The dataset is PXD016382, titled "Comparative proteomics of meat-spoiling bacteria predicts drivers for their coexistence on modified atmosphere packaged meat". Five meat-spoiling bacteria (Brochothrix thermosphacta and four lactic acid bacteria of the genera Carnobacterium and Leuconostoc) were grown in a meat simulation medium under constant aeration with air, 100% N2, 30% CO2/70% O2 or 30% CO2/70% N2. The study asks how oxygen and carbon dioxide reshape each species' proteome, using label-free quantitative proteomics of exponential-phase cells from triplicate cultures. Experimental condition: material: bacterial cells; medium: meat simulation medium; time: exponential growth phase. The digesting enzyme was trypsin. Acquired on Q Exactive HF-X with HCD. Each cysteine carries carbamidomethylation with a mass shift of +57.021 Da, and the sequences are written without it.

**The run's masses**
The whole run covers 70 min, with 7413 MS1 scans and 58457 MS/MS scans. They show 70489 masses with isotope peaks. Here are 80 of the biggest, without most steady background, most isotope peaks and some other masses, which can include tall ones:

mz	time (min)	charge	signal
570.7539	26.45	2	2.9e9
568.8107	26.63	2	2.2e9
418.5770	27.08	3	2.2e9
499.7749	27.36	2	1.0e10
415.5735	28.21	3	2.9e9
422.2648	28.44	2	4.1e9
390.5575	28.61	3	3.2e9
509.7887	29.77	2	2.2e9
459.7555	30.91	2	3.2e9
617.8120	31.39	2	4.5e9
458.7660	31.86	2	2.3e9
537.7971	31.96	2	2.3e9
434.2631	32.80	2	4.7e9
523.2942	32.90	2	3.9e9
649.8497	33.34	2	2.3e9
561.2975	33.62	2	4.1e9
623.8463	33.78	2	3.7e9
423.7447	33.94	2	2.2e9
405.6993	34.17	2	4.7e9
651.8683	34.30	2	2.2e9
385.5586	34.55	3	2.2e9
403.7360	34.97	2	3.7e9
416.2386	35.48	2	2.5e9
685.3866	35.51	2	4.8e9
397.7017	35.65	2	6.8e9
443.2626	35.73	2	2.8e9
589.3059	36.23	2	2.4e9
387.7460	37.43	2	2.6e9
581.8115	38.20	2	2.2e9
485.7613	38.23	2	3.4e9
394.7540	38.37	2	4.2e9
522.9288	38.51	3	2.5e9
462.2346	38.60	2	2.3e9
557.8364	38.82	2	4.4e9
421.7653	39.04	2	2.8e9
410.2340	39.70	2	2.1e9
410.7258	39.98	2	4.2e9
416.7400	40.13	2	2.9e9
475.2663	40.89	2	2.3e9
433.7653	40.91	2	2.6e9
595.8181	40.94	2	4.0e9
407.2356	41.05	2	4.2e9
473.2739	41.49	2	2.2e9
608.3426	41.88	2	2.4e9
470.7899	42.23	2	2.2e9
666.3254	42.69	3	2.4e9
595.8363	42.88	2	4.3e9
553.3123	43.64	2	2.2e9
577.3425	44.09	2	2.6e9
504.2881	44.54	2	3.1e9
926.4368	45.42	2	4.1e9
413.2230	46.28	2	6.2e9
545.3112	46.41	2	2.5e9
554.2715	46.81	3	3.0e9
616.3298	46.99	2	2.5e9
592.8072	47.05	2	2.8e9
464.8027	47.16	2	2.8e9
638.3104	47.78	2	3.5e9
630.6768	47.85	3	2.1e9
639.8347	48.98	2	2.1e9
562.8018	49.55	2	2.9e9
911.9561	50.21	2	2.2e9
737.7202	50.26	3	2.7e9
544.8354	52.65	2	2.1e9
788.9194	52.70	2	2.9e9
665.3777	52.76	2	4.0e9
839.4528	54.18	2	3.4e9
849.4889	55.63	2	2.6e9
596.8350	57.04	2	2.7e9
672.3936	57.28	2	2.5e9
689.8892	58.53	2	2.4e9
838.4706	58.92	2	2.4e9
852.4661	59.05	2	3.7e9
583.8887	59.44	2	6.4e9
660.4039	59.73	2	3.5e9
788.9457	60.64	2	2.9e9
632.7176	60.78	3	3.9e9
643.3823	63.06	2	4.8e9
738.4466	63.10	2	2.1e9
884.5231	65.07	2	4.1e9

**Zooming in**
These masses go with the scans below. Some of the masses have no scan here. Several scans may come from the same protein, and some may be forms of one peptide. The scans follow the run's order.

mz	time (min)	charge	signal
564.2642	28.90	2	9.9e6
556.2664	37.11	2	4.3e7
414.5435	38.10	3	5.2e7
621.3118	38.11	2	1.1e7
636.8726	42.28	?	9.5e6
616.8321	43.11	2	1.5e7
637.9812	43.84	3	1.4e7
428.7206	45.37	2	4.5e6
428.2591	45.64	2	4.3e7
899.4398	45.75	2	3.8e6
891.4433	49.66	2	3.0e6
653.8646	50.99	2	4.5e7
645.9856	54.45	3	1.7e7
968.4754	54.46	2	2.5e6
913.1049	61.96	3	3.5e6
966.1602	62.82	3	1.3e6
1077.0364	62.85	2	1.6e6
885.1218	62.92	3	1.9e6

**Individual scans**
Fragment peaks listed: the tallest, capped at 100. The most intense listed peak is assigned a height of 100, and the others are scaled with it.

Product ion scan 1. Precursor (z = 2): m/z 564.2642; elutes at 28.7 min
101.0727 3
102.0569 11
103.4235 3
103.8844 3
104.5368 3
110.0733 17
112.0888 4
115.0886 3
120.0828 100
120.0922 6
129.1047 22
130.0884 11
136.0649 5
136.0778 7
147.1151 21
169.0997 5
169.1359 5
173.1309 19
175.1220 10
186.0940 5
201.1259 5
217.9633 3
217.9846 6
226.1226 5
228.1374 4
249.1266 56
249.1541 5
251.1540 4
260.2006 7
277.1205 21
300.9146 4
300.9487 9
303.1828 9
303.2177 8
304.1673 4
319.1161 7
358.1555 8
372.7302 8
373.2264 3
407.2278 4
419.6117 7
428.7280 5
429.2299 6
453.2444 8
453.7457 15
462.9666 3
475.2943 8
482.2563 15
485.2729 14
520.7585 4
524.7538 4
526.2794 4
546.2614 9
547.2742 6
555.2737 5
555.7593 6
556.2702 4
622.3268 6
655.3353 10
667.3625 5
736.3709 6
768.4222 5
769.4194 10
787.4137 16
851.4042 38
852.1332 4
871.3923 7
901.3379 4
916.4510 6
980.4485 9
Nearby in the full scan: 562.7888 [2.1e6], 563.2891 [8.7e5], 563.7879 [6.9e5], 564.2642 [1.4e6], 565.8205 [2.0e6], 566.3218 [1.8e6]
Annotation: 147.1151 = y1; 260.2006 = y2; 475.2943 = y4; 622.3268 = y5; 736.3709 = y6; 851.4042 = y7; 980.4485 = y8; 277.1205 = b2; 129.1047 = y1-H2O; 130.0884 = y1-NH3; 916.4510 = y8-CH4SO; 249.1266 = a2; 101.0727 = imm(Q); 102.0569 = imm(E); 120.0828 = imm(F)
Best hit: FEDNM[+15.9949]SQIK (prob. 0.99)
From: Uncharacterized protein (CNY62_02905, A0A291BW23)

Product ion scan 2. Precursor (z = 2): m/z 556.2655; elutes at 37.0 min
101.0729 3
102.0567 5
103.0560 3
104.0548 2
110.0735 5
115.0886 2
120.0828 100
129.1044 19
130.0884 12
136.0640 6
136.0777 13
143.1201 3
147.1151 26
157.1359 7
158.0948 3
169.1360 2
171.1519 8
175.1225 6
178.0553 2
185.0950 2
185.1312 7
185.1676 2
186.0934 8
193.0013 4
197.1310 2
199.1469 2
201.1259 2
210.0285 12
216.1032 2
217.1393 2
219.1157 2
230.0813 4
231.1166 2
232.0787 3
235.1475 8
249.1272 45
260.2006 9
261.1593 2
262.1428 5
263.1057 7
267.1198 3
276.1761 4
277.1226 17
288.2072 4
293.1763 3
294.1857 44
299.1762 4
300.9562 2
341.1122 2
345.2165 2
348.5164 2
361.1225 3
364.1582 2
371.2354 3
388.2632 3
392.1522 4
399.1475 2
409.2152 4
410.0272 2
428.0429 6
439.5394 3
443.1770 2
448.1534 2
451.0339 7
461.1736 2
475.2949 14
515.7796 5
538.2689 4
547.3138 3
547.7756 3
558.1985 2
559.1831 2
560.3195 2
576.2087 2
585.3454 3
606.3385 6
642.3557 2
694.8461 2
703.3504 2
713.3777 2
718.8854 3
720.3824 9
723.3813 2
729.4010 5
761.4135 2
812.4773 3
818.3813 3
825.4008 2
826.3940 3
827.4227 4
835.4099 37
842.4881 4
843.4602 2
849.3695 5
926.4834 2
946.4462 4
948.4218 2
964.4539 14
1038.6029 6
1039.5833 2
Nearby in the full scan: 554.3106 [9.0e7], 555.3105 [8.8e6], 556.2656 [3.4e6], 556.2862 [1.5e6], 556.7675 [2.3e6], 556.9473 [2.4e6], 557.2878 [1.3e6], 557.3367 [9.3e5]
Against scan 1, the neutral mass is about 16.00 Da lighter. Shared peaks include scan 1's b2, y1, y2 and y4. Shifted by that mass: that scan's y5 to 606.3385, y6 to 720.3824, y7 to 835.4099, y8 to 964.4539.
Annotation: 147.1151 = y1; 260.2006 = y2; 388.2632 = y3; 475.2949 = y4; 606.3385 = y5; 720.3824 = y6; 835.4099 = y7; 964.4539 = y8; 277.1226 = b2; 392.1522 = b3; 129.1044 = y1-H2O; 130.0884 = y1-NH3; 371.2354 = y3-NH3; 703.3504 = y6-NH3; 818.3813 = y7-NH3; 946.4462 = y8-H2O; 249.1272 = a2; 364.1582 = a3; 216.1032 = internal SQ; 230.0813 = internal DN; 361.1225 = internal DNM; 448.1534 = internal DNMS; 101.0729 = imm(Q); 102.0567 = imm(E); 104.0548 = imm(M); 120.0828 = imm(F)
Best hit: FEDNMSQIK (prob. 0.99)
From: Uncharacterized protein (CNY62_02905, A0A291BW23)

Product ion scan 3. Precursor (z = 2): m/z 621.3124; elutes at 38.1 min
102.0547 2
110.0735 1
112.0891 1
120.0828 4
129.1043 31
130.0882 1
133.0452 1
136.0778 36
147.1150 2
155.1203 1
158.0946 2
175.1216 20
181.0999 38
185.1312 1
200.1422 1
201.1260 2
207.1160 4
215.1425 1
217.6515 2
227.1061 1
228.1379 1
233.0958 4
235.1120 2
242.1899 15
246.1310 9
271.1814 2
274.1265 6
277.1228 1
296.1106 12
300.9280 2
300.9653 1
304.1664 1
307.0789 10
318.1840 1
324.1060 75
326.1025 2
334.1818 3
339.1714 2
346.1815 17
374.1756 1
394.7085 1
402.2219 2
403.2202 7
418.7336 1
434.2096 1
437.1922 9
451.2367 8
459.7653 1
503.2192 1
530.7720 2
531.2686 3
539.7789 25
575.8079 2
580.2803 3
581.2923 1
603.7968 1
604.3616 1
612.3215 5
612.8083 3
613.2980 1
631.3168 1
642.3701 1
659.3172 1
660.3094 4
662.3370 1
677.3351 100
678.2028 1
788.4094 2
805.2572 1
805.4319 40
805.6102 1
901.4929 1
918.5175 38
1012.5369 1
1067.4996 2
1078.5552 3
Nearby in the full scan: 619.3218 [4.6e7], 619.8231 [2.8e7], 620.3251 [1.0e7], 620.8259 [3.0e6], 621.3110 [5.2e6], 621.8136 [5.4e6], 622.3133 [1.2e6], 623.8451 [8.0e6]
Annotation: 175.1216 = y1; 304.1664 = y2; 451.2367 = y3; 580.2803 = y4; 677.3351 = y5; 339.1714 = y5 2+; 805.4319 = y6; 403.2202 = y6 2+; 918.5175 = y7; 459.7653 = y7 2+; 1078.5552 = y8; 539.7789 = y8 2+; 324.1060 = b2; 437.1922 = b3; 662.3370 = b5; 1067.4996 = b8; 158.0946 = y1-NH3; 434.2096 = y3-NH3; 660.3094 = y5-NH3; 788.4094 = y6-NH3; 394.7085 = y6-NH3 2+; 901.4929 = y7-NH3; 530.7720 = y8-H2O 2+; 531.2686 = y8-NH3 2+; 296.1106 = a2; 227.1061 = internal PE; 242.1899 = internal IK; 246.1310 = internal CI-CO; 274.1265 = internal CI; 277.1228 = internal EF; 374.1756 = internal PEF; 402.2219 = internal CIK; 503.2192 = internal PEFE; 112.0891 = imm(R-NH3); 120.0828 = imm(F); 133.0452 = imm(C(cam)); 136.0778 = imm(Y)
Best hit: YCIKPEFER (prob. 0.99)
From: Uncharacterized protein (CNY62_02905, A0A291BW23)

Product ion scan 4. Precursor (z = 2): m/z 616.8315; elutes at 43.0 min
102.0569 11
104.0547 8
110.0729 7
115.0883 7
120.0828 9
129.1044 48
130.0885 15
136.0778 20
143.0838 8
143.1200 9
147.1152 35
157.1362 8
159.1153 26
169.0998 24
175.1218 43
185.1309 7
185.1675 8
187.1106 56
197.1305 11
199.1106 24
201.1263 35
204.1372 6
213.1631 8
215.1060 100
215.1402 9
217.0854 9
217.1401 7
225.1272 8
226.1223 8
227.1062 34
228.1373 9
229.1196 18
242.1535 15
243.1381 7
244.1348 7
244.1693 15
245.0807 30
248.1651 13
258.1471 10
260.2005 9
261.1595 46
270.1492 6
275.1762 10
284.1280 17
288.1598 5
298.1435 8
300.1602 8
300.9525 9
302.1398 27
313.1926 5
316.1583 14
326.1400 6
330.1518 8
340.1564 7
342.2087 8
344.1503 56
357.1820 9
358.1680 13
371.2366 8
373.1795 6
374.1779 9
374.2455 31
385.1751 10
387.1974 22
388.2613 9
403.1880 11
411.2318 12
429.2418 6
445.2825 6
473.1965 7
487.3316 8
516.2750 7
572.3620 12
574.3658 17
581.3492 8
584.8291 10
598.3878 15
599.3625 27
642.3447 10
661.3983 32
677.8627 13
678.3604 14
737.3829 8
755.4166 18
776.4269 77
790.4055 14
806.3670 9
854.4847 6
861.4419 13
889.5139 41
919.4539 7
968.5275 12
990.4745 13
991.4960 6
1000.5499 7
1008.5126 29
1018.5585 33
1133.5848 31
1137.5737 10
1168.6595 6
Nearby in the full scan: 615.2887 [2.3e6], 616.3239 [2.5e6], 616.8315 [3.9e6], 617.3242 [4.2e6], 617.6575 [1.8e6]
Annotation: 147.1152 = y1; 261.1595 = y2; 374.2455 = y3; 487.3316 = y4; 574.3658 = y5; 661.3983 = y6; 776.4269 = y7; 889.5139 = y8; 1018.5585 = y9; 1133.5848 = y10; 215.1060 = b2; 344.1503 = b3; 129.1044 = y1-H2O; 130.0885 = y1-NH3; 244.1348 = y2-NH3; 1000.5499 = y9-H2O; 326.1400 = b3-H2O; 187.1106 = a2; 316.1583 = a3; 270.1492 = internal SSI-H2O; 288.1598 = internal SSI; 340.1564 = internal DEL-H2O; 358.1680 = internal DEL; 403.1880 = internal LDSS; 473.1965 = internal DELD; 102.0569 = imm(E)
Best hit: VDELDSSIINK (prob. 0.99)
From: Uncharacterized protein (CNY62_02905, A0A291BW23)

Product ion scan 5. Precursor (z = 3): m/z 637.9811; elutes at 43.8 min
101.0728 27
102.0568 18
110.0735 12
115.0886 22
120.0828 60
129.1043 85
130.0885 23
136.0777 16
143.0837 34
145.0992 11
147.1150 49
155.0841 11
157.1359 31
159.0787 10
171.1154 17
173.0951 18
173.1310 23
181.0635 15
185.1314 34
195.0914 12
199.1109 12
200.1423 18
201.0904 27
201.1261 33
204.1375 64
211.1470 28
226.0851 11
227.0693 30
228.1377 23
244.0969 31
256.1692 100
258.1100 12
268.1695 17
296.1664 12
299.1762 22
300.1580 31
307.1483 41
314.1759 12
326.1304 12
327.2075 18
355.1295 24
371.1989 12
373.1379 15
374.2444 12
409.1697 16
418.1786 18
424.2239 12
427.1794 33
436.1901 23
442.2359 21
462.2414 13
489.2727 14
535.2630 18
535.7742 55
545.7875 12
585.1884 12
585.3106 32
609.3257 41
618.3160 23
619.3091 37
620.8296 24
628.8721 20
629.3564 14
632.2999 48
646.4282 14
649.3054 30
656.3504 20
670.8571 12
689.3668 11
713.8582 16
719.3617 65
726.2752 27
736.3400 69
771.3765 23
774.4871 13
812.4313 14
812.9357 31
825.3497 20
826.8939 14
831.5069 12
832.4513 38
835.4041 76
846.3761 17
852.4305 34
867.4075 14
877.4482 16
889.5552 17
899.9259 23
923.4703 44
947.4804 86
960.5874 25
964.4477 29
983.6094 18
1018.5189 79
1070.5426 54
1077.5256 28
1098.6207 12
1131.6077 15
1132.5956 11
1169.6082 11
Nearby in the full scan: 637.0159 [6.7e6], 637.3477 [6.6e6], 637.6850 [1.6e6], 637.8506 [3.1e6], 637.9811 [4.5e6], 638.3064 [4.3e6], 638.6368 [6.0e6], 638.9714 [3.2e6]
Annotation: 147.1150 = y1; 307.1483 = y2; 436.1901 = y3; 535.2630 = y4; 649.3054 = y5; 736.3400 = y6; 835.4041 = y7; 964.4477 = y8; 899.9259 = y15 2+; 201.1261 = b2; 296.1664 = b5 2+; 1077.5256 = b9; 129.1043 = y1-H2O; 130.0885 = y1-NH3; 418.1786 = y3-H2O; 173.1310 = a2; 632.2999 = precursor-NH3 3+; 102.0568 = imm(E); 120.0828 = imm(F)
Best hit: ISDFKDEIEVSNVECK (prob. 0.99)
From: Uncharacterized protein (CNY62_02905, A0A291BW23)
Further peaks fit a co-eluting peptide: QDQDDAAVFAYDRVDGK (3+), giving 204.1375 = y2; 244.0969 = b2; 689.3668 = y6; 852.4305 = y7; 923.4703 = y8; 1070.5426 = y9; 1169.6082 = y10

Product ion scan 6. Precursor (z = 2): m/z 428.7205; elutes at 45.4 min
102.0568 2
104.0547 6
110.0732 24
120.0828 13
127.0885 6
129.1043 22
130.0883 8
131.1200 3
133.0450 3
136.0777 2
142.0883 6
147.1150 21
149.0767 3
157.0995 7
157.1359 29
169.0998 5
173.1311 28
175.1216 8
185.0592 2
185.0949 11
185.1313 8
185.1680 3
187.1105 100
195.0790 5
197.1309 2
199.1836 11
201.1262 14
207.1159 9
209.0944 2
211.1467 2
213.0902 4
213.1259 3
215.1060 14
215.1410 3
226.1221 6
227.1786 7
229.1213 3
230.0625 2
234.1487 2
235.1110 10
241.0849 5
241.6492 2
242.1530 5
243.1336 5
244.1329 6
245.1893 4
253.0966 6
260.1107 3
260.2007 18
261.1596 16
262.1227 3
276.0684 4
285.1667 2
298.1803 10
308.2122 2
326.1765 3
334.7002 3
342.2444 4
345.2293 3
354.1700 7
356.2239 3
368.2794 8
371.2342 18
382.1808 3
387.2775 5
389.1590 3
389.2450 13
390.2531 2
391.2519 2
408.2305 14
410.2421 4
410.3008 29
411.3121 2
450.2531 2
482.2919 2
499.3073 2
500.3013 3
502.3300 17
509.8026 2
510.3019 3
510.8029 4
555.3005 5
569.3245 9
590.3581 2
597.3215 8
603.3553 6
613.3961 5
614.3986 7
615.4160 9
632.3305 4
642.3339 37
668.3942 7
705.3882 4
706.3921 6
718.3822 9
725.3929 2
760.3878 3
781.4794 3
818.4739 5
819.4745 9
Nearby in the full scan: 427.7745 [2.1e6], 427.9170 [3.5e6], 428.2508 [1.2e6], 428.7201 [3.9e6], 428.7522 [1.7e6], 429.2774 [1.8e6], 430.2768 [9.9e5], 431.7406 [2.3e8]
Annotation: 147.1150 = y1; 261.1596 = y2; 408.2305 = y3; 555.3005 = y4; 642.3339 = y5; 215.1060 = b2; 129.1043 = y1-H2O; 130.0883 = y1-NH3; 244.1329 = y2-NH3; 187.1105 = a2; 382.1808 = internal SFF; 120.0828 = imm(F)
Best hit: DVSFFNK (prob. 0.99)
From: Uncharacterized protein (CNY62_02905, A0A291BW23)
Further peaks fit a co-eluting peptide: CDLLIVSHGIR (3+), giving 175.1216 = y1; 276.0684 = b2; 345.2293 = y3; 482.2919 = y4; 569.3245 = y5; 668.3942 = y6; 781.4794 = y7

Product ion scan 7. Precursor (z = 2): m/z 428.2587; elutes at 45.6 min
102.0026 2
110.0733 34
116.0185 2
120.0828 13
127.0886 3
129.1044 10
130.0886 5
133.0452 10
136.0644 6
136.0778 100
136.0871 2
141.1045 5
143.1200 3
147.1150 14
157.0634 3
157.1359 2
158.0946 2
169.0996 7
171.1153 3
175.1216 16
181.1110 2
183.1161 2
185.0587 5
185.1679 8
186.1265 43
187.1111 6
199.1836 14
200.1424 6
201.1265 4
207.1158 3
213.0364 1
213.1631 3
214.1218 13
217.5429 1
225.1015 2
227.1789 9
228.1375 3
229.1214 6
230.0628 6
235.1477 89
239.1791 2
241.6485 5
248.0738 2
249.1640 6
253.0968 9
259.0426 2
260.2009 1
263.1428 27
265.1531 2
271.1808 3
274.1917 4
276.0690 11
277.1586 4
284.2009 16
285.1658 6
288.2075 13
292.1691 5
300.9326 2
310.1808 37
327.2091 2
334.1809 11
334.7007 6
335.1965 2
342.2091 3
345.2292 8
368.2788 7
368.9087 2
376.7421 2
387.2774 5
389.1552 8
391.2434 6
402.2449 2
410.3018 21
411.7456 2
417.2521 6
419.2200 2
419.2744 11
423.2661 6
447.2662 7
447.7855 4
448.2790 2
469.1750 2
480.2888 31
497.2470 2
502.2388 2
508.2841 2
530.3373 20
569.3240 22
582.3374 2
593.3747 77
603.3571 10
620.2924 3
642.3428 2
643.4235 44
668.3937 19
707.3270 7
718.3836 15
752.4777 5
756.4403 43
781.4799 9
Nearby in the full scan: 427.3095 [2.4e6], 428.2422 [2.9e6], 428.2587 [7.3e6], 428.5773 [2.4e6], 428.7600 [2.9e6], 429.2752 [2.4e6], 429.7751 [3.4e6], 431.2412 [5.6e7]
Annotation: 147.1150 = y1; 310.1808 = y2; 423.2661 = y3; 480.2888 = y4; 593.3747 = y5; 756.4403 = y6; 263.1428 = b2; 129.1044 = y1-H2O; 130.0886 = y1-NH3; 292.1691 = y2-H2O; 235.1477 = a2; 143.1200 = internal LG-CO; 171.1153 = internal LG; 249.1640 = internal YL-CO; 277.1586 = internal YL; 284.2009 = internal LGL; 334.1809 = internal YLG; 447.2662 = internal YLGL; 136.0778 = imm(Y)
Best hit: VYLGLYK (prob. 0.99)
From: Uncharacterized protein (CNY62_02905, A0A291BW23)
Further peaks fit a co-eluting peptide: CDLLIVSHGIR (3+), giving 175.1216 = y1; 276.0690 = b2; 288.2075 = y2; 345.2292 = y3; 389.1552 = b3; 502.2388 = b4; 569.3240 = y5; 668.3937 = y6; 781.4799 = y7

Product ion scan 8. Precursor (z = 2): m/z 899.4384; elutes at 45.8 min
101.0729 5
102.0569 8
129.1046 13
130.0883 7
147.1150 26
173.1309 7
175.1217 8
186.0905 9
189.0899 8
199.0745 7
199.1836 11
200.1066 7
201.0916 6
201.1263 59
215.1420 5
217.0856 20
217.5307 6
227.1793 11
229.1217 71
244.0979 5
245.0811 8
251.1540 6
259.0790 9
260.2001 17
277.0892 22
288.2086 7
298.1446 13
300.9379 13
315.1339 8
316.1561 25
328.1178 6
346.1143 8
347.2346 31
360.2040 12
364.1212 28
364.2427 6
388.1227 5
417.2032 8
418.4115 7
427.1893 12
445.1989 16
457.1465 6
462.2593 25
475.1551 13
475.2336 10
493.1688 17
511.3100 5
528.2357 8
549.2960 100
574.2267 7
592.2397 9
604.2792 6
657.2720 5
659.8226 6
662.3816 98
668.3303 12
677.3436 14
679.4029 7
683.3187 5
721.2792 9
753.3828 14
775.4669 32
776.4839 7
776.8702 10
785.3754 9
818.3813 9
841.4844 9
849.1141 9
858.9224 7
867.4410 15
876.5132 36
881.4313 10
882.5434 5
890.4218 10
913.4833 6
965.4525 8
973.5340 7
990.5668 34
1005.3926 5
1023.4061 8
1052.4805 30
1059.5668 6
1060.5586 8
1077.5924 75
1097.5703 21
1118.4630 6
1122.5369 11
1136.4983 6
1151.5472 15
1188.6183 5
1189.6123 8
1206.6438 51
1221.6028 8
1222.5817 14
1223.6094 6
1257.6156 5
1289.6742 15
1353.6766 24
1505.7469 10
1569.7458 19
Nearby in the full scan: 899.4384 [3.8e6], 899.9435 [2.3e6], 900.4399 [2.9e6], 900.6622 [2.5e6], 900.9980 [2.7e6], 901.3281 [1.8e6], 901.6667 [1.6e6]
Annotation: 147.1150 = y1; 260.2001 = y2; 347.2346 = y3; 462.2593 = y4; 549.2960 = y5; 662.3816 = y6; 775.4669 = y7; 876.5132 = y8; 990.5668 = y9; 1077.5924 = y10; 1206.6438 = y11; 1353.6766 = y12; 677.3436 = y12 2+; 1569.7458 = y14; 785.3754 = y14 2+; 229.1217 = b2; 316.1561 = b3; 445.1989 = b4; 592.2397 = b5; 721.2792 = b6; 1023.4061 = b9; 1136.4983 = b10; 129.1046 = y1-H2O; 130.0883 = y1-NH3; 973.5340 = y9-NH3; 1060.5586 = y10-NH3; 1188.6183 = y11-H2O; 1189.6123 = y11-NH3; 1289.6742 = y12-CH4SO; 668.3303 = y12-H2O 2+; 1505.7469 = y14-CH4SO; 753.3828 = y14-CH4SO 2+; 776.8702 = y14-NH3 2+; 298.1446 = b3-H2O; 427.1893 = b4-H2O; 528.2357 = b5-CH4SO; 574.2267 = b5-H2O; 1005.3926 = b9-H2O; 201.1263 = a2; 417.2032 = a4; 867.4410 = precursor-CH4SO 2+; 890.4218 = precursor-H2O 2+; 189.0899 = internal ES-CO; 199.0745 = internal ES-H2O; 199.1836 = internal IL-CO; 215.1420 = internal TI; 217.0856 = internal ES; 227.1793 = internal IL; 259.0790 = internal EM[+15.9949]-H2O; 277.0892 = internal EM[+15.9949]; 346.1143 = internal SEM[+15.9949]-H2O; 364.1212 = internal SEM[+15.9949]; 493.1688 = internal ESEM[+15.9949]; 102.0569 = imm(E)
Best hit: VESEM[+15.9949]ESNTILSDSLK (prob. 0.99)
From: Uncharacterized protein (CNY62_02905, A0A291BW23)

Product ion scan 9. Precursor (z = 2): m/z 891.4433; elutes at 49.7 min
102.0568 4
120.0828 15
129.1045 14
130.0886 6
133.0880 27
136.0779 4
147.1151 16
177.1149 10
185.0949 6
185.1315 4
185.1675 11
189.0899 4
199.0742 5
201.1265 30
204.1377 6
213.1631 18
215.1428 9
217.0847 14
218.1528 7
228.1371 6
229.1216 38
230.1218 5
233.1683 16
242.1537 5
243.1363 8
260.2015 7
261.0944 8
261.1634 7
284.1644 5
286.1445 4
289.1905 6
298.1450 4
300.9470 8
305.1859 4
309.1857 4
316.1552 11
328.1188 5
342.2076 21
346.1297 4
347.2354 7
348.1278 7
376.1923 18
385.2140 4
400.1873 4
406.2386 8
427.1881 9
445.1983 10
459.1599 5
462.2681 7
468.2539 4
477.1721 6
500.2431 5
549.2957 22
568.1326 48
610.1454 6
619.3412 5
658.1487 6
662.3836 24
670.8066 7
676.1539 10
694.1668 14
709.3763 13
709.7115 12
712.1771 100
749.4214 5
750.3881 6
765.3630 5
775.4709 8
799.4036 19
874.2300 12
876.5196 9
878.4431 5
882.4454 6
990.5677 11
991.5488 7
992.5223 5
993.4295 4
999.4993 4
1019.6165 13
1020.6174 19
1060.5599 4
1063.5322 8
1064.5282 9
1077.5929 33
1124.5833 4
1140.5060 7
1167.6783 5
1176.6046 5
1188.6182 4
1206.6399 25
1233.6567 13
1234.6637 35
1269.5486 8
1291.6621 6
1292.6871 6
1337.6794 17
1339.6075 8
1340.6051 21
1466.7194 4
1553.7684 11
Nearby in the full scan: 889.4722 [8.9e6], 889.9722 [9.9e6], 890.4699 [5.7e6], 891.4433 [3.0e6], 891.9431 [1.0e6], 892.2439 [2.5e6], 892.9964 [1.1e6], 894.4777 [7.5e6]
Compared with scan 8, this peptide measures about 15.99 Da lighter. Shared peaks include that scan's y4, y5, y6, y7, y8, y9, y10 and y11. Shifted by that mass: that scan's y12 to 1337.6794, y14 to 1553.7684.
Annotation: 147.1151 = y1; 260.2015 = y2; 347.2354 = y3; 462.2681 = y4; 549.2957 = y5; 662.3836 = y6; 775.4709 = y7; 876.5196 = y8; 990.5677 = y9; 1077.5929 = y10; 1206.6399 = y11; 1337.6794 = y12; 1466.7194 = y13; 1553.7684 = y14; 229.1216 = b2; 316.1552 = b3; 445.1983 = b4; 129.1045 = y1-H2O; 130.0886 = y1-NH3; 1060.5599 = y10-NH3; 1188.6182 = y11-H2O; 298.1450 = b3-H2O; 427.1881 = b4-H2O; 201.1265 = a2; 882.4454 = precursor-H2O 2+; 328.1188 = internal ESE-H2O; 346.1297 = internal ESE; 348.1278 = internal SEM; 477.1721 = internal ESEM; 102.0568 = imm(E)
Best hit: VESEMESNTILSDSLK (prob. 0.99)
From: Uncharacterized protein (CNY62_02905, A0A291BW23)

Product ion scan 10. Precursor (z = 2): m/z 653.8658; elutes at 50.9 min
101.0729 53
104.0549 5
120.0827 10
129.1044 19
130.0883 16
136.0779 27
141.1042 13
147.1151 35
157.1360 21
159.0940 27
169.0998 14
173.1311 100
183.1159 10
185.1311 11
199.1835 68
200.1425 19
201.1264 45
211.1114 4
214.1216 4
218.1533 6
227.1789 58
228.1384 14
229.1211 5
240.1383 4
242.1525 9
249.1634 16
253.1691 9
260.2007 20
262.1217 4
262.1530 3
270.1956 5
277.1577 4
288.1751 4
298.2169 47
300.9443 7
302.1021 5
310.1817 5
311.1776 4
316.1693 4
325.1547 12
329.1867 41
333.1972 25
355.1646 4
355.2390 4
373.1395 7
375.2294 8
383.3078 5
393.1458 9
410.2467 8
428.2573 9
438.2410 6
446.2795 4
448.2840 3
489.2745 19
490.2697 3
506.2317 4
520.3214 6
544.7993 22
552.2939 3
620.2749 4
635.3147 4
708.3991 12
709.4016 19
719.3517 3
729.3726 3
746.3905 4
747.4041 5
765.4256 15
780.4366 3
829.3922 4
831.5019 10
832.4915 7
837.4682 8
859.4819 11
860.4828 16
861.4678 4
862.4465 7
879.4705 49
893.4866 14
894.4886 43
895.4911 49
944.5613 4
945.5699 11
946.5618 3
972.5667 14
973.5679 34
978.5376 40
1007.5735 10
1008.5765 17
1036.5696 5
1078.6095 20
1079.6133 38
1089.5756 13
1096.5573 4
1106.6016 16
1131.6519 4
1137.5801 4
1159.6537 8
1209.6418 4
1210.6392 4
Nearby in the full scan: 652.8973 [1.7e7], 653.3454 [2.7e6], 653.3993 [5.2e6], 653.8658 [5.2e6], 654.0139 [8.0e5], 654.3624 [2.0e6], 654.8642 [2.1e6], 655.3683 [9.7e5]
Annotation: 147.1151 = y1; 260.2007 = y2; 375.2294 = y3; 489.2745 = y4; 765.4256 = y6; 879.4705 = y7; 978.5376 = y8; 1106.6016 = y9; 201.1264 = b2; 329.1867 = b3; 428.2573 = b4; 129.1044 = y1-H2O; 130.0883 = y1-NH3; 635.3147 = y5-NH3; 861.4678 = y7-H2O; 862.4465 = y7-NH3; 1089.5756 = y9-NH3; 544.7993 = y9-H2O 2+; 183.1159 = b2-H2O; 311.1776 = b3-H2O; 410.2467 = b4-H2O; 173.1311 = a2; 393.1458 = internal YND; 490.2697 = internal VNIY; 506.2317 = internal IYND; 101.0729 = imm(Q); 136.0779 = imm(Y)
Best hit: SLQVNIYNDLK (prob. 0.99)
From: Uncharacterized protein (CNY62_02905, A0A291BW23)
Further peaks fit a co-eluting peptide: LIAIGGAPYSTLK (2+), giving 227.1789 = b2; 298.2169 = b3; 448.2840 = y4; 708.3991 = y6; 893.4866 = y9

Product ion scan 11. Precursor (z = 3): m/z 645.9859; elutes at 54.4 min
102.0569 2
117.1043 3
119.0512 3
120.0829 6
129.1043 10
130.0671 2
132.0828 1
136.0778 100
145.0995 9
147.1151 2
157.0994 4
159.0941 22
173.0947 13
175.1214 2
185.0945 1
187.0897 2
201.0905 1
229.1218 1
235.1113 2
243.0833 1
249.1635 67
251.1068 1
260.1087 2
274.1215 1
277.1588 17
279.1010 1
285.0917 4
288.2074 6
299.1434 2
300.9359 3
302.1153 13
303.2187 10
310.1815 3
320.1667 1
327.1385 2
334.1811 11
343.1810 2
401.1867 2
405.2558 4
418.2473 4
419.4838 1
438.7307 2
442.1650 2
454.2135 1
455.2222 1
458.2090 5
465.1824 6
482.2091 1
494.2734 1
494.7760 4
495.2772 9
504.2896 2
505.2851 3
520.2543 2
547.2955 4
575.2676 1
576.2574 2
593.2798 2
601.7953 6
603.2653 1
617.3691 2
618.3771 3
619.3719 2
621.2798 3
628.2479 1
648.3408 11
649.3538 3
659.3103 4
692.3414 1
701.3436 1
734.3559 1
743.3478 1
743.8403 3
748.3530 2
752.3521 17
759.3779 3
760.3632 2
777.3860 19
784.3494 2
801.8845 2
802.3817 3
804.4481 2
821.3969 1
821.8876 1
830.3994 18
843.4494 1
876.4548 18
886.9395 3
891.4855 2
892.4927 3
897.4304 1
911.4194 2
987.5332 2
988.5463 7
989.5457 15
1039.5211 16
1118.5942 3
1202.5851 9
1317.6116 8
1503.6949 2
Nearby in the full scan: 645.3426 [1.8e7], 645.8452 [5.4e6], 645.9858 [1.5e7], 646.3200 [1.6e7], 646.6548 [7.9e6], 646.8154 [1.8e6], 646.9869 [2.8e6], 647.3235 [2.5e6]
Annotation: 147.1151 = y1; 303.2187 = y2; 418.2473 = y3; 547.2955 = y4; 648.3408 = y5; 777.3860 = y6; 876.4548 = y7; 438.7307 = y7 2+; 1039.5211 = y8; 1202.5851 = y9; 601.7953 = y9 2+; 1317.6116 = y10; 659.3103 = y10 2+; 1503.6949 = y11; 752.3521 = y11 2+; 801.8845 = y12 2+; 830.3994 = y13 2+; 886.9395 = y14 2+; 277.1588 = b2; 334.1811 = b3; 734.3559 = b6; 897.4304 = b7; 129.1043 = y1-H2O; 759.3779 = y6-H2O; 760.3632 = y6-NH3; 593.2798 = y9-NH3 2+; 743.3478 = y11-H2O 2+; 743.8403 = y11-NH3 2+; 821.3969 = y13-H2O 2+; 821.8876 = y13-NH3 2+; 249.1635 = a2; 157.0994 = internal GV; 229.1218 = internal VE; 251.1068 = internal DY-CO; 274.1215 = internal WD-CO; 279.1010 = internal DY; 299.1434 = internal YY-CO; 302.1153 = internal WD; 327.1385 = internal YY; 343.1810 = internal GVW; 401.1867 = internal VWD; 442.1650 = internal DYY; 458.2090 = internal GVWD; 465.1824 = internal WDY; 628.2479 = internal WDYY; 102.0569 = imm(E); 136.0778 = imm(Y); 159.0941 = imm(W); 802.3817 = y12 2+ 13C
Best hit: YLGVWDYYVETEDRK (prob. 0.99)
From: Uncharacterized protein (CNY62_02905, A0A291BW23)

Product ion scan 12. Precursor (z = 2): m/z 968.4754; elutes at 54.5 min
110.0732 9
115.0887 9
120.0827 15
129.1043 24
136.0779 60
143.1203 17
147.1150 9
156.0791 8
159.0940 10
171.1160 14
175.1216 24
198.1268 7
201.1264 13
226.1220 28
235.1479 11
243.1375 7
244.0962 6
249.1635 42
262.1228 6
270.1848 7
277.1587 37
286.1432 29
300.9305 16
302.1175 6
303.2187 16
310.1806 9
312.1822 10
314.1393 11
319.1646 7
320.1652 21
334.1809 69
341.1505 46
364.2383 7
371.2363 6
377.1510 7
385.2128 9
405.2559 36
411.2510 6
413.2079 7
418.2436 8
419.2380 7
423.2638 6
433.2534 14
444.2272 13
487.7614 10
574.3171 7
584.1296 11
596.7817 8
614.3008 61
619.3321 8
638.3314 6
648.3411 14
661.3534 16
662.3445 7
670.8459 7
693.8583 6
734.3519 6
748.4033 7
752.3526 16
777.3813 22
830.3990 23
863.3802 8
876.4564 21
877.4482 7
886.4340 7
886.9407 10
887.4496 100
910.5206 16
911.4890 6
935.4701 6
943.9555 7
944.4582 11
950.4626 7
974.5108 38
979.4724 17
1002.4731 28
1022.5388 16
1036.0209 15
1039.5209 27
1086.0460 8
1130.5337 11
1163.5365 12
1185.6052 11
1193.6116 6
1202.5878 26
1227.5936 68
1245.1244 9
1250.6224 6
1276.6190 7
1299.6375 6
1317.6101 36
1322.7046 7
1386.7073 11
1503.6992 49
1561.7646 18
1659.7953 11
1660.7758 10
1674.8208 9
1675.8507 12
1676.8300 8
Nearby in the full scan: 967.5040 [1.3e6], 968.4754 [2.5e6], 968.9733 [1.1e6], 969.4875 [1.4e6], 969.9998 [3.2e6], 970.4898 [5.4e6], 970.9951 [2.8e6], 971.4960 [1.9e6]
Same neutral mass as scan 11, at another charge and at about the same time. The peaks in common include that scan's y7, y8, y9, y10, y11, y11 2+, y13 2+ and y14 2+.
Annotation: 147.1150 = y1; 303.2187 = y2; 418.2436 = y3; 648.3411 = y5; 777.3813 = y6; 876.4564 = y7; 1039.5209 = y8; 1202.5878 = y9; 1317.6101 = y10; 1503.6992 = y11; 752.3526 = y11 2+; 1659.7953 = y13; 830.3990 = y13 2+; 886.9407 = y14 2+; 277.1587 = b2; 334.1809 = b3; 433.2534 = b4; 619.3321 = b5; 129.1043 = y1-H2O; 249.1635 = a2; 405.2559 = a4; 270.1848 = internal LGV; 136.0779 = imm(Y); 159.0940 = imm(W)
Best hit: YLGVWDYYVETEDRK (prob. 0.99)
From: Uncharacterized protein (CNY62_02905, A0A291BW23)
Further peaks fit a co-eluting peptide: GLDISNVSHVYNFDIPQDPESYVHR (3+), giving 171.1160 = b2; 175.1216 = y1; 286.1432 = b3; 312.1822 = y2; 411.2510 = y3; 574.3171 = y4; 661.3534 = y5; 887.4496 = y7; 1002.4731 = y8; 1022.5388 = b10; 1130.5337 = y9; 1185.6052 = b11; 1227.5936 = y10

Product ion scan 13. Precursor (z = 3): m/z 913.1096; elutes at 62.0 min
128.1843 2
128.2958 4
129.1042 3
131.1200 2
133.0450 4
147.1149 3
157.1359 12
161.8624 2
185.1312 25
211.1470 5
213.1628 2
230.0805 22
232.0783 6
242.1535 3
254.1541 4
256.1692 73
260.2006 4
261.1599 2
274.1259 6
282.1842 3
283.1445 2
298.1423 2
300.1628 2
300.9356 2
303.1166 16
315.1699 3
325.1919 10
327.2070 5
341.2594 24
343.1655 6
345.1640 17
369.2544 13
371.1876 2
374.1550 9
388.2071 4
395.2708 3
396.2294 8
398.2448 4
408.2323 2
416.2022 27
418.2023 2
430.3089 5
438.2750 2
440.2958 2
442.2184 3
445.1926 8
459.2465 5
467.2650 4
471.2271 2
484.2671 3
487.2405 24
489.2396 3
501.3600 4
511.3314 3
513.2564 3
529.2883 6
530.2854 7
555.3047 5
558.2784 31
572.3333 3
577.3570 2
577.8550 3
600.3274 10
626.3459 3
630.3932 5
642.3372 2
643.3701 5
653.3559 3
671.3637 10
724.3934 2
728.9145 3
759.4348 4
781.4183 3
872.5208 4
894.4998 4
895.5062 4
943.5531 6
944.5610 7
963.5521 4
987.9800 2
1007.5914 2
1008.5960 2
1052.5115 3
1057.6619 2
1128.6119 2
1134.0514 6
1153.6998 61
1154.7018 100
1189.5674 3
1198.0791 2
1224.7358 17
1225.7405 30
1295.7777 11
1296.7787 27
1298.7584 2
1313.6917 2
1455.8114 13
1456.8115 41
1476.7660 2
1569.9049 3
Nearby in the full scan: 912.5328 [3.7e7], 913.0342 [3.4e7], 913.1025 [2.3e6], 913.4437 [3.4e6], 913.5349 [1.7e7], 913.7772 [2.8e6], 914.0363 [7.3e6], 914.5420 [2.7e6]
Against scan 6, the neutral mass is about 1880.88 Da heavier. Shared peaks include that scan's y1, y2, y3, y4 and y5.
Annotation: 147.1149 = y1; 261.1599 = y2; 408.2323 = y3; 555.3047 = y4; 642.3372 = y5; 1313.6917 = y11; 1476.7660 = y12; 987.9800 = y16 2+; 1052.5115 = y17 2+; 1134.0514 = y18 2+; 1198.0791 = y19 2+; 230.0805 = b2; 343.1655 = b3; 471.2271 = b4; 129.1042 = y1-H2O; 1189.5674 = y19-NH3 2+; 315.1699 = a3
Best hit: DNIQYETSFYYTIDKDVSFFNK (prob. 0.90)
From: Uncharacterized protein (CNY62_02905, A0A291BW23)

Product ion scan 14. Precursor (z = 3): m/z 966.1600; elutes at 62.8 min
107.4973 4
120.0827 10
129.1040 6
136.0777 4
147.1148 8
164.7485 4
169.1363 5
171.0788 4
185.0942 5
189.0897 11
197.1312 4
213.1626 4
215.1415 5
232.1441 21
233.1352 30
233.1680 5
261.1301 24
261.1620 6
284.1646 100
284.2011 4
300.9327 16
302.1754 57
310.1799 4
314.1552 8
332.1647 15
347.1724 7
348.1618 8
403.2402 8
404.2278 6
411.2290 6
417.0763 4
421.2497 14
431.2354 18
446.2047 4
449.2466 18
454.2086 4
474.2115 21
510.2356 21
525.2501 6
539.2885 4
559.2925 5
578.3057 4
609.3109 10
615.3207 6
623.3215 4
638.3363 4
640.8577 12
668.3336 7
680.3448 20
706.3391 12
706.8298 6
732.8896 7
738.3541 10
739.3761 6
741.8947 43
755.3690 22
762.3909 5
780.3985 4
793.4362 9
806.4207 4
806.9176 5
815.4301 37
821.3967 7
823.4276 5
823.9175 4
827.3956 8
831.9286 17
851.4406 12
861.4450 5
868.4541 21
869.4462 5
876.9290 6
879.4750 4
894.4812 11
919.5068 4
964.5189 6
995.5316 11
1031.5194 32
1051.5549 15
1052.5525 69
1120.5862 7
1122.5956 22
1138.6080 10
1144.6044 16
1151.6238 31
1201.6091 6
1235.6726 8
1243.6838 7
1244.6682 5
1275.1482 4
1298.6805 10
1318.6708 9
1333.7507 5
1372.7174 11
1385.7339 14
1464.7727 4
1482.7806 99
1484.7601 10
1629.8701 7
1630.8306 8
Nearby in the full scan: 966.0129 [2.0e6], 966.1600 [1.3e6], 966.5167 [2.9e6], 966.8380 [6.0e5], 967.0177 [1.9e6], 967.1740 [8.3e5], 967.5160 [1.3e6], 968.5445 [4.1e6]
Annotation: 147.1148 = y1; 310.1799 = y2; 411.2290 = y3; 539.2885 = y4; 668.3336 = y5; 755.3690 = y6; 868.4541 = y7; 1031.5194 = y8; 1144.6044 = y9; 1243.6838 = y10; 1372.7174 = y11; 1201.6091 = y20 2+; 1275.1482 = y21 2+; 1318.6708 = y22 2+; 261.1301 = b2; 348.1618 = b3; 706.3391 = b12 2+; 827.3956 = b14 2+; 876.9290 = b15 2+; 129.1040 = y1-H2O; 197.1312 = b2-CH4SO; 284.1646 = b3-CH4SO; 431.2354 = b4-CH4SO; 233.1352 = a2; 120.0827 = imm(F); 136.0777 = imm(Y)
Best hit: M[+15.9949]LSFSTNEIDKEIEVLYLSEQTYK (prob. 0.99)
From: Uncharacterized protein (CNY62_02905, A0A291BW23)
Further peaks fit a co-eluting peptide: STIFPSFVGTTIAVYDGR (2+), giving 189.0897 = b2; 232.1441 = y2; 302.1754 = b3; 347.1724 = y3; 449.2466 = b4; 510.2356 = y4; 609.3109 = y5; 680.3448 = y6; 780.3985 = b7; 793.4362 = y7; 879.4750 = b8; 894.4812 = y8; 995.5316 = y9; 1052.5525 = y10; 1151.6238 = y11; 1482.7806 = y14

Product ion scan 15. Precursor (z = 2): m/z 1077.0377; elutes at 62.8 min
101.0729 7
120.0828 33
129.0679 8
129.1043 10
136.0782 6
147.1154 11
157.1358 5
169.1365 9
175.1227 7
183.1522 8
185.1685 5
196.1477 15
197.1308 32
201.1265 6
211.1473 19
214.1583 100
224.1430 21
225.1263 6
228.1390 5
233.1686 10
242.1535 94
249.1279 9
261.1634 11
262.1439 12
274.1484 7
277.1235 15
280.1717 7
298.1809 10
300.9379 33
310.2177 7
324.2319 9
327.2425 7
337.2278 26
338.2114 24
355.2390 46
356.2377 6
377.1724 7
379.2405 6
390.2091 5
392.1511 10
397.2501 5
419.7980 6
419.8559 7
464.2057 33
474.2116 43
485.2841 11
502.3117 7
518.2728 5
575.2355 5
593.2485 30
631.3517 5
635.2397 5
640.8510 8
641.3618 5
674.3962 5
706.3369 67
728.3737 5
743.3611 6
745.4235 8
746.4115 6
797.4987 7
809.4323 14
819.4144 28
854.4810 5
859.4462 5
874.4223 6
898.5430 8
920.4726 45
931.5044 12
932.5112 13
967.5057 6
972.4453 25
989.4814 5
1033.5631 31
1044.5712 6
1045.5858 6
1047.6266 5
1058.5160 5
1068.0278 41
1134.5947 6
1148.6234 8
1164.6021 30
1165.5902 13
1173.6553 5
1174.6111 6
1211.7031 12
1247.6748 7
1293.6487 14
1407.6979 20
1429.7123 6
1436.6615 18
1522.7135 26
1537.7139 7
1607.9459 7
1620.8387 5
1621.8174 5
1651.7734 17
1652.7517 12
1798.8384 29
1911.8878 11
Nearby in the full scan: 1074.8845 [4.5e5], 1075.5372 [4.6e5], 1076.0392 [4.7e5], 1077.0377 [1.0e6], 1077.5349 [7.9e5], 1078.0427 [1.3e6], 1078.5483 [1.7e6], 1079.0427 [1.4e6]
Annotation: 147.1154 = y1; 262.1439 = y2; 377.1724 = y3; 464.2057 = y4; 593.2485 = y5; 706.3369 = y6; 819.4144 = y7; 920.4726 = y8; 1033.5631 = y9; 1164.6021 = y10; 1293.6487 = y11; 1407.6979 = y12; 1522.7135 = y13; 1651.7734 = y14; 1798.8384 = y15; 242.1535 = b2; 355.2390 = b3; 502.3117 = b4; 631.3517 = b5; 989.4814 = b8; 129.1043 = y1-H2O; 575.2355 = y5-H2O; 224.1430 = b2-H2O; 225.1263 = b2-NH3; 337.2278 = b3-H2O; 338.2114 = b3-NH3; 485.2841 = b4-NH3; 728.3737 = b6-H2O; 972.4453 = b8-NH3; 1429.7123 = b12-H2O; 101.0729 = a1; 214.1583 = a2; 327.2425 = a3; 1068.0278 = precursor-H2O 2+; 233.1686 = internal IF-CO; 249.1279 = internal FE-CO; 261.1634 = internal IF; 277.1235 = internal FE; 390.2091 = internal IFE; 392.1511 = internal FED; 120.0828 = imm(F)
Best hit: QIIFEDNEMLTILESDDK (prob. 0.99)
From: Uncharacterized protein (CNY62_02905, A0A291BW23)

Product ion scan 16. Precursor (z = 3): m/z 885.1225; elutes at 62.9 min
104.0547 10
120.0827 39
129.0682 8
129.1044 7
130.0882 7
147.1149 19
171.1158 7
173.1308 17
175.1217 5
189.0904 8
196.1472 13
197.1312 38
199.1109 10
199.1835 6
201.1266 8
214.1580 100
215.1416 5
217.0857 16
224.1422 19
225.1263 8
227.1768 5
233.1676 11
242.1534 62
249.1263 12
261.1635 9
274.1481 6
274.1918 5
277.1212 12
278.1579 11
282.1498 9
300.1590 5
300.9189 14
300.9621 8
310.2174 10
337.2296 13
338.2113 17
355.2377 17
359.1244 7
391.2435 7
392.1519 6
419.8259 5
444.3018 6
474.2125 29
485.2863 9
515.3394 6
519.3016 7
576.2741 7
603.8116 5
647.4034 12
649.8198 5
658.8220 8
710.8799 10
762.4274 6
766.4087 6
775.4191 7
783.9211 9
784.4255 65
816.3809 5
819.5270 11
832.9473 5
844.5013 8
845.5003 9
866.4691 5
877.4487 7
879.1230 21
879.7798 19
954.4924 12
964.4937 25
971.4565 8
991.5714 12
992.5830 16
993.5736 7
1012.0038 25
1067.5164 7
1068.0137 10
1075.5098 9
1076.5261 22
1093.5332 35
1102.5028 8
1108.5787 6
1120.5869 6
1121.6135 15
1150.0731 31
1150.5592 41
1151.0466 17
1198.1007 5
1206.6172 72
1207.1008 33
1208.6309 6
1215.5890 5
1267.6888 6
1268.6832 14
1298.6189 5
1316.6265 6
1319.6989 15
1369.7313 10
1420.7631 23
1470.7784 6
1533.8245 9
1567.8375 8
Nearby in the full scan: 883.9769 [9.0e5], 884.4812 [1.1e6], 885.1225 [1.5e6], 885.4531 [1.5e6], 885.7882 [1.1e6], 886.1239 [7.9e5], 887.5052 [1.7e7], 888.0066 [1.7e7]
Against scan 15, the neutral mass is about 500.28 Da heavier. Shared peaks include scan 15's b2, b3 and y1. Moved by the same mass: that scan's y2 to 762.4274 (y6 here), y3 to 877.4487 (y7 here), y4 to 964.4937 (y8 here), y5 to 1093.5332 (y9 here), y6 to 1206.6172 (y10 here).
Annotation: 147.1149 = y1; 278.1579 = y2; 391.2435 = y3; 519.3016 = y4; 647.4034 = y5; 762.4274 = y6; 877.4487 = y7; 964.4937 = y8; 1093.5332 = y9; 1206.6172 = y10; 603.8116 = y10 2+; 1319.6989 = y11; 1420.7631 = y12; 710.8799 = y12 2+; 1533.8245 = y13; 832.9473 = y14 2+; 954.4924 = y16 2+; 1012.0038 = y17 2+; 1076.5261 = y18 2+; 1150.0731 = y19 2+; 242.1534 = b2; 355.2377 = b3; 1068.0137 = b18 2+; 129.1044 = y1-H2O; 130.0882 = y1-NH3; 1075.5098 = y9-H2O; 1067.5164 = y18-H2O 2+; 1198.1007 = y20-NH3 2+; 224.1422 = b2-H2O; 225.1263 = b2-NH3; 337.2296 = b3-H2O; 338.2113 = b3-NH3; 485.2863 = b4-NH3; 971.4565 = b8-H2O; 1102.5028 = b9-H2O; 1215.5890 = b10-H2O; 1316.6265 = b11-H2O; 214.1580 = a2; 879.1230 = precursor-H2O 3+; 189.0904 = internal ES-CO; 197.1312 = internal LT-H2O; 199.1835 = internal II-CO; 215.1416 = internal LT; 217.0857 = internal ES; 227.1768 = internal II; 233.1676 = internal IF-CO; 249.1263 = internal FE-CO; 261.1635 = internal IF; 277.1212 = internal FE; 359.1244 = internal EDN; 392.1519 = internal FED; 104.0547 = imm(M); 120.0827 = imm(F)
Best hit: QIIFEDNEMLTILESDDKQLMK (prob. 0.99)
From: Uncharacterized protein (CNY62_02905, A0A291BW23)
Further peaks fit a co-eluting peptide: SIPTTFEFTDIAGIVR (2+), giving 175.1217 = y1; 201.1266 = b2; 274.1918 = y2; 444.3018 = y4; 515.3394 = y5; 844.5013 = y8; 991.5714 = y9; 1267.6888 = y11

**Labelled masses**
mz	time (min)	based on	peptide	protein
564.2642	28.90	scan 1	FEDNM[+15.9949]SQIK	Uncharacterized protein (A0A291BW23)
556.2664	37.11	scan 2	FEDNMSQIK	Uncharacterized protein (A0A291BW23)
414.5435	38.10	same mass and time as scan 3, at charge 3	YCIKPEFER	Uncharacterized protein (A0A291BW23)
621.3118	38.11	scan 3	YCIKPEFER	Uncharacterized protein (A0A291BW23)
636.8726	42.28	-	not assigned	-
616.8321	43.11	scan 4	VDELDSSIINK	Uncharacterized protein (A0A291BW23)
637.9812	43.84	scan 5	ISDFKDEIEVSNVECK	Uncharacterized protein (A0A291BW23)
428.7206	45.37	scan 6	DVSFFNK	Uncharacterized protein (A0A291BW23)
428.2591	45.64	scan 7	VYLGLYK	Uncharacterized protein (A0A291BW23)
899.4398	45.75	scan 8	VESEM[+15.9949]ESNTILSDSLK	Uncharacterized protein (A0A291BW23)
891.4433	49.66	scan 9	VESEMESNTILSDSLK	Uncharacterized protein (A0A291BW23)
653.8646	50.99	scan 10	SLQVNIYNDLK	Uncharacterized protein (A0A291BW23)
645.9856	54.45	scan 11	YLGVWDYYVETEDRK	Uncharacterized protein (A0A291BW23)
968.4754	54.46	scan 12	YLGVWDYYVETEDRK	Uncharacterized protein (A0A291BW23)
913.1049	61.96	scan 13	DNIQYETSFYYTIDKDVSFFNK	Uncharacterized protein (A0A291BW23)
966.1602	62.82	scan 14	M[+15.9949]LSFSTNEIDKEIEVLYLSEQTYK	Uncharacterized protein (A0A291BW23)
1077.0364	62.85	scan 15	QIIFEDNEMLTILESDDK	Uncharacterized protein (A0A291BW23)
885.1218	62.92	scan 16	QIIFEDNEMLTILESDDKQLMK	Uncharacterized protein (A0A291BW23)

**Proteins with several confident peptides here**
- Scans 1, 2, 3, 4, 5, 6, 7, 8, 9, 10, 11, 12, 13, 14, 15 and 16: 13 peptides of Uncharacterized protein (CNY62_02905, A0A291BW23). These scans cover residues 105-115, 197-218, 234-249, 340-361, 372-380, 404-442, 446-461, 533-543, 608-616 and 652-658 of its 1141 residues.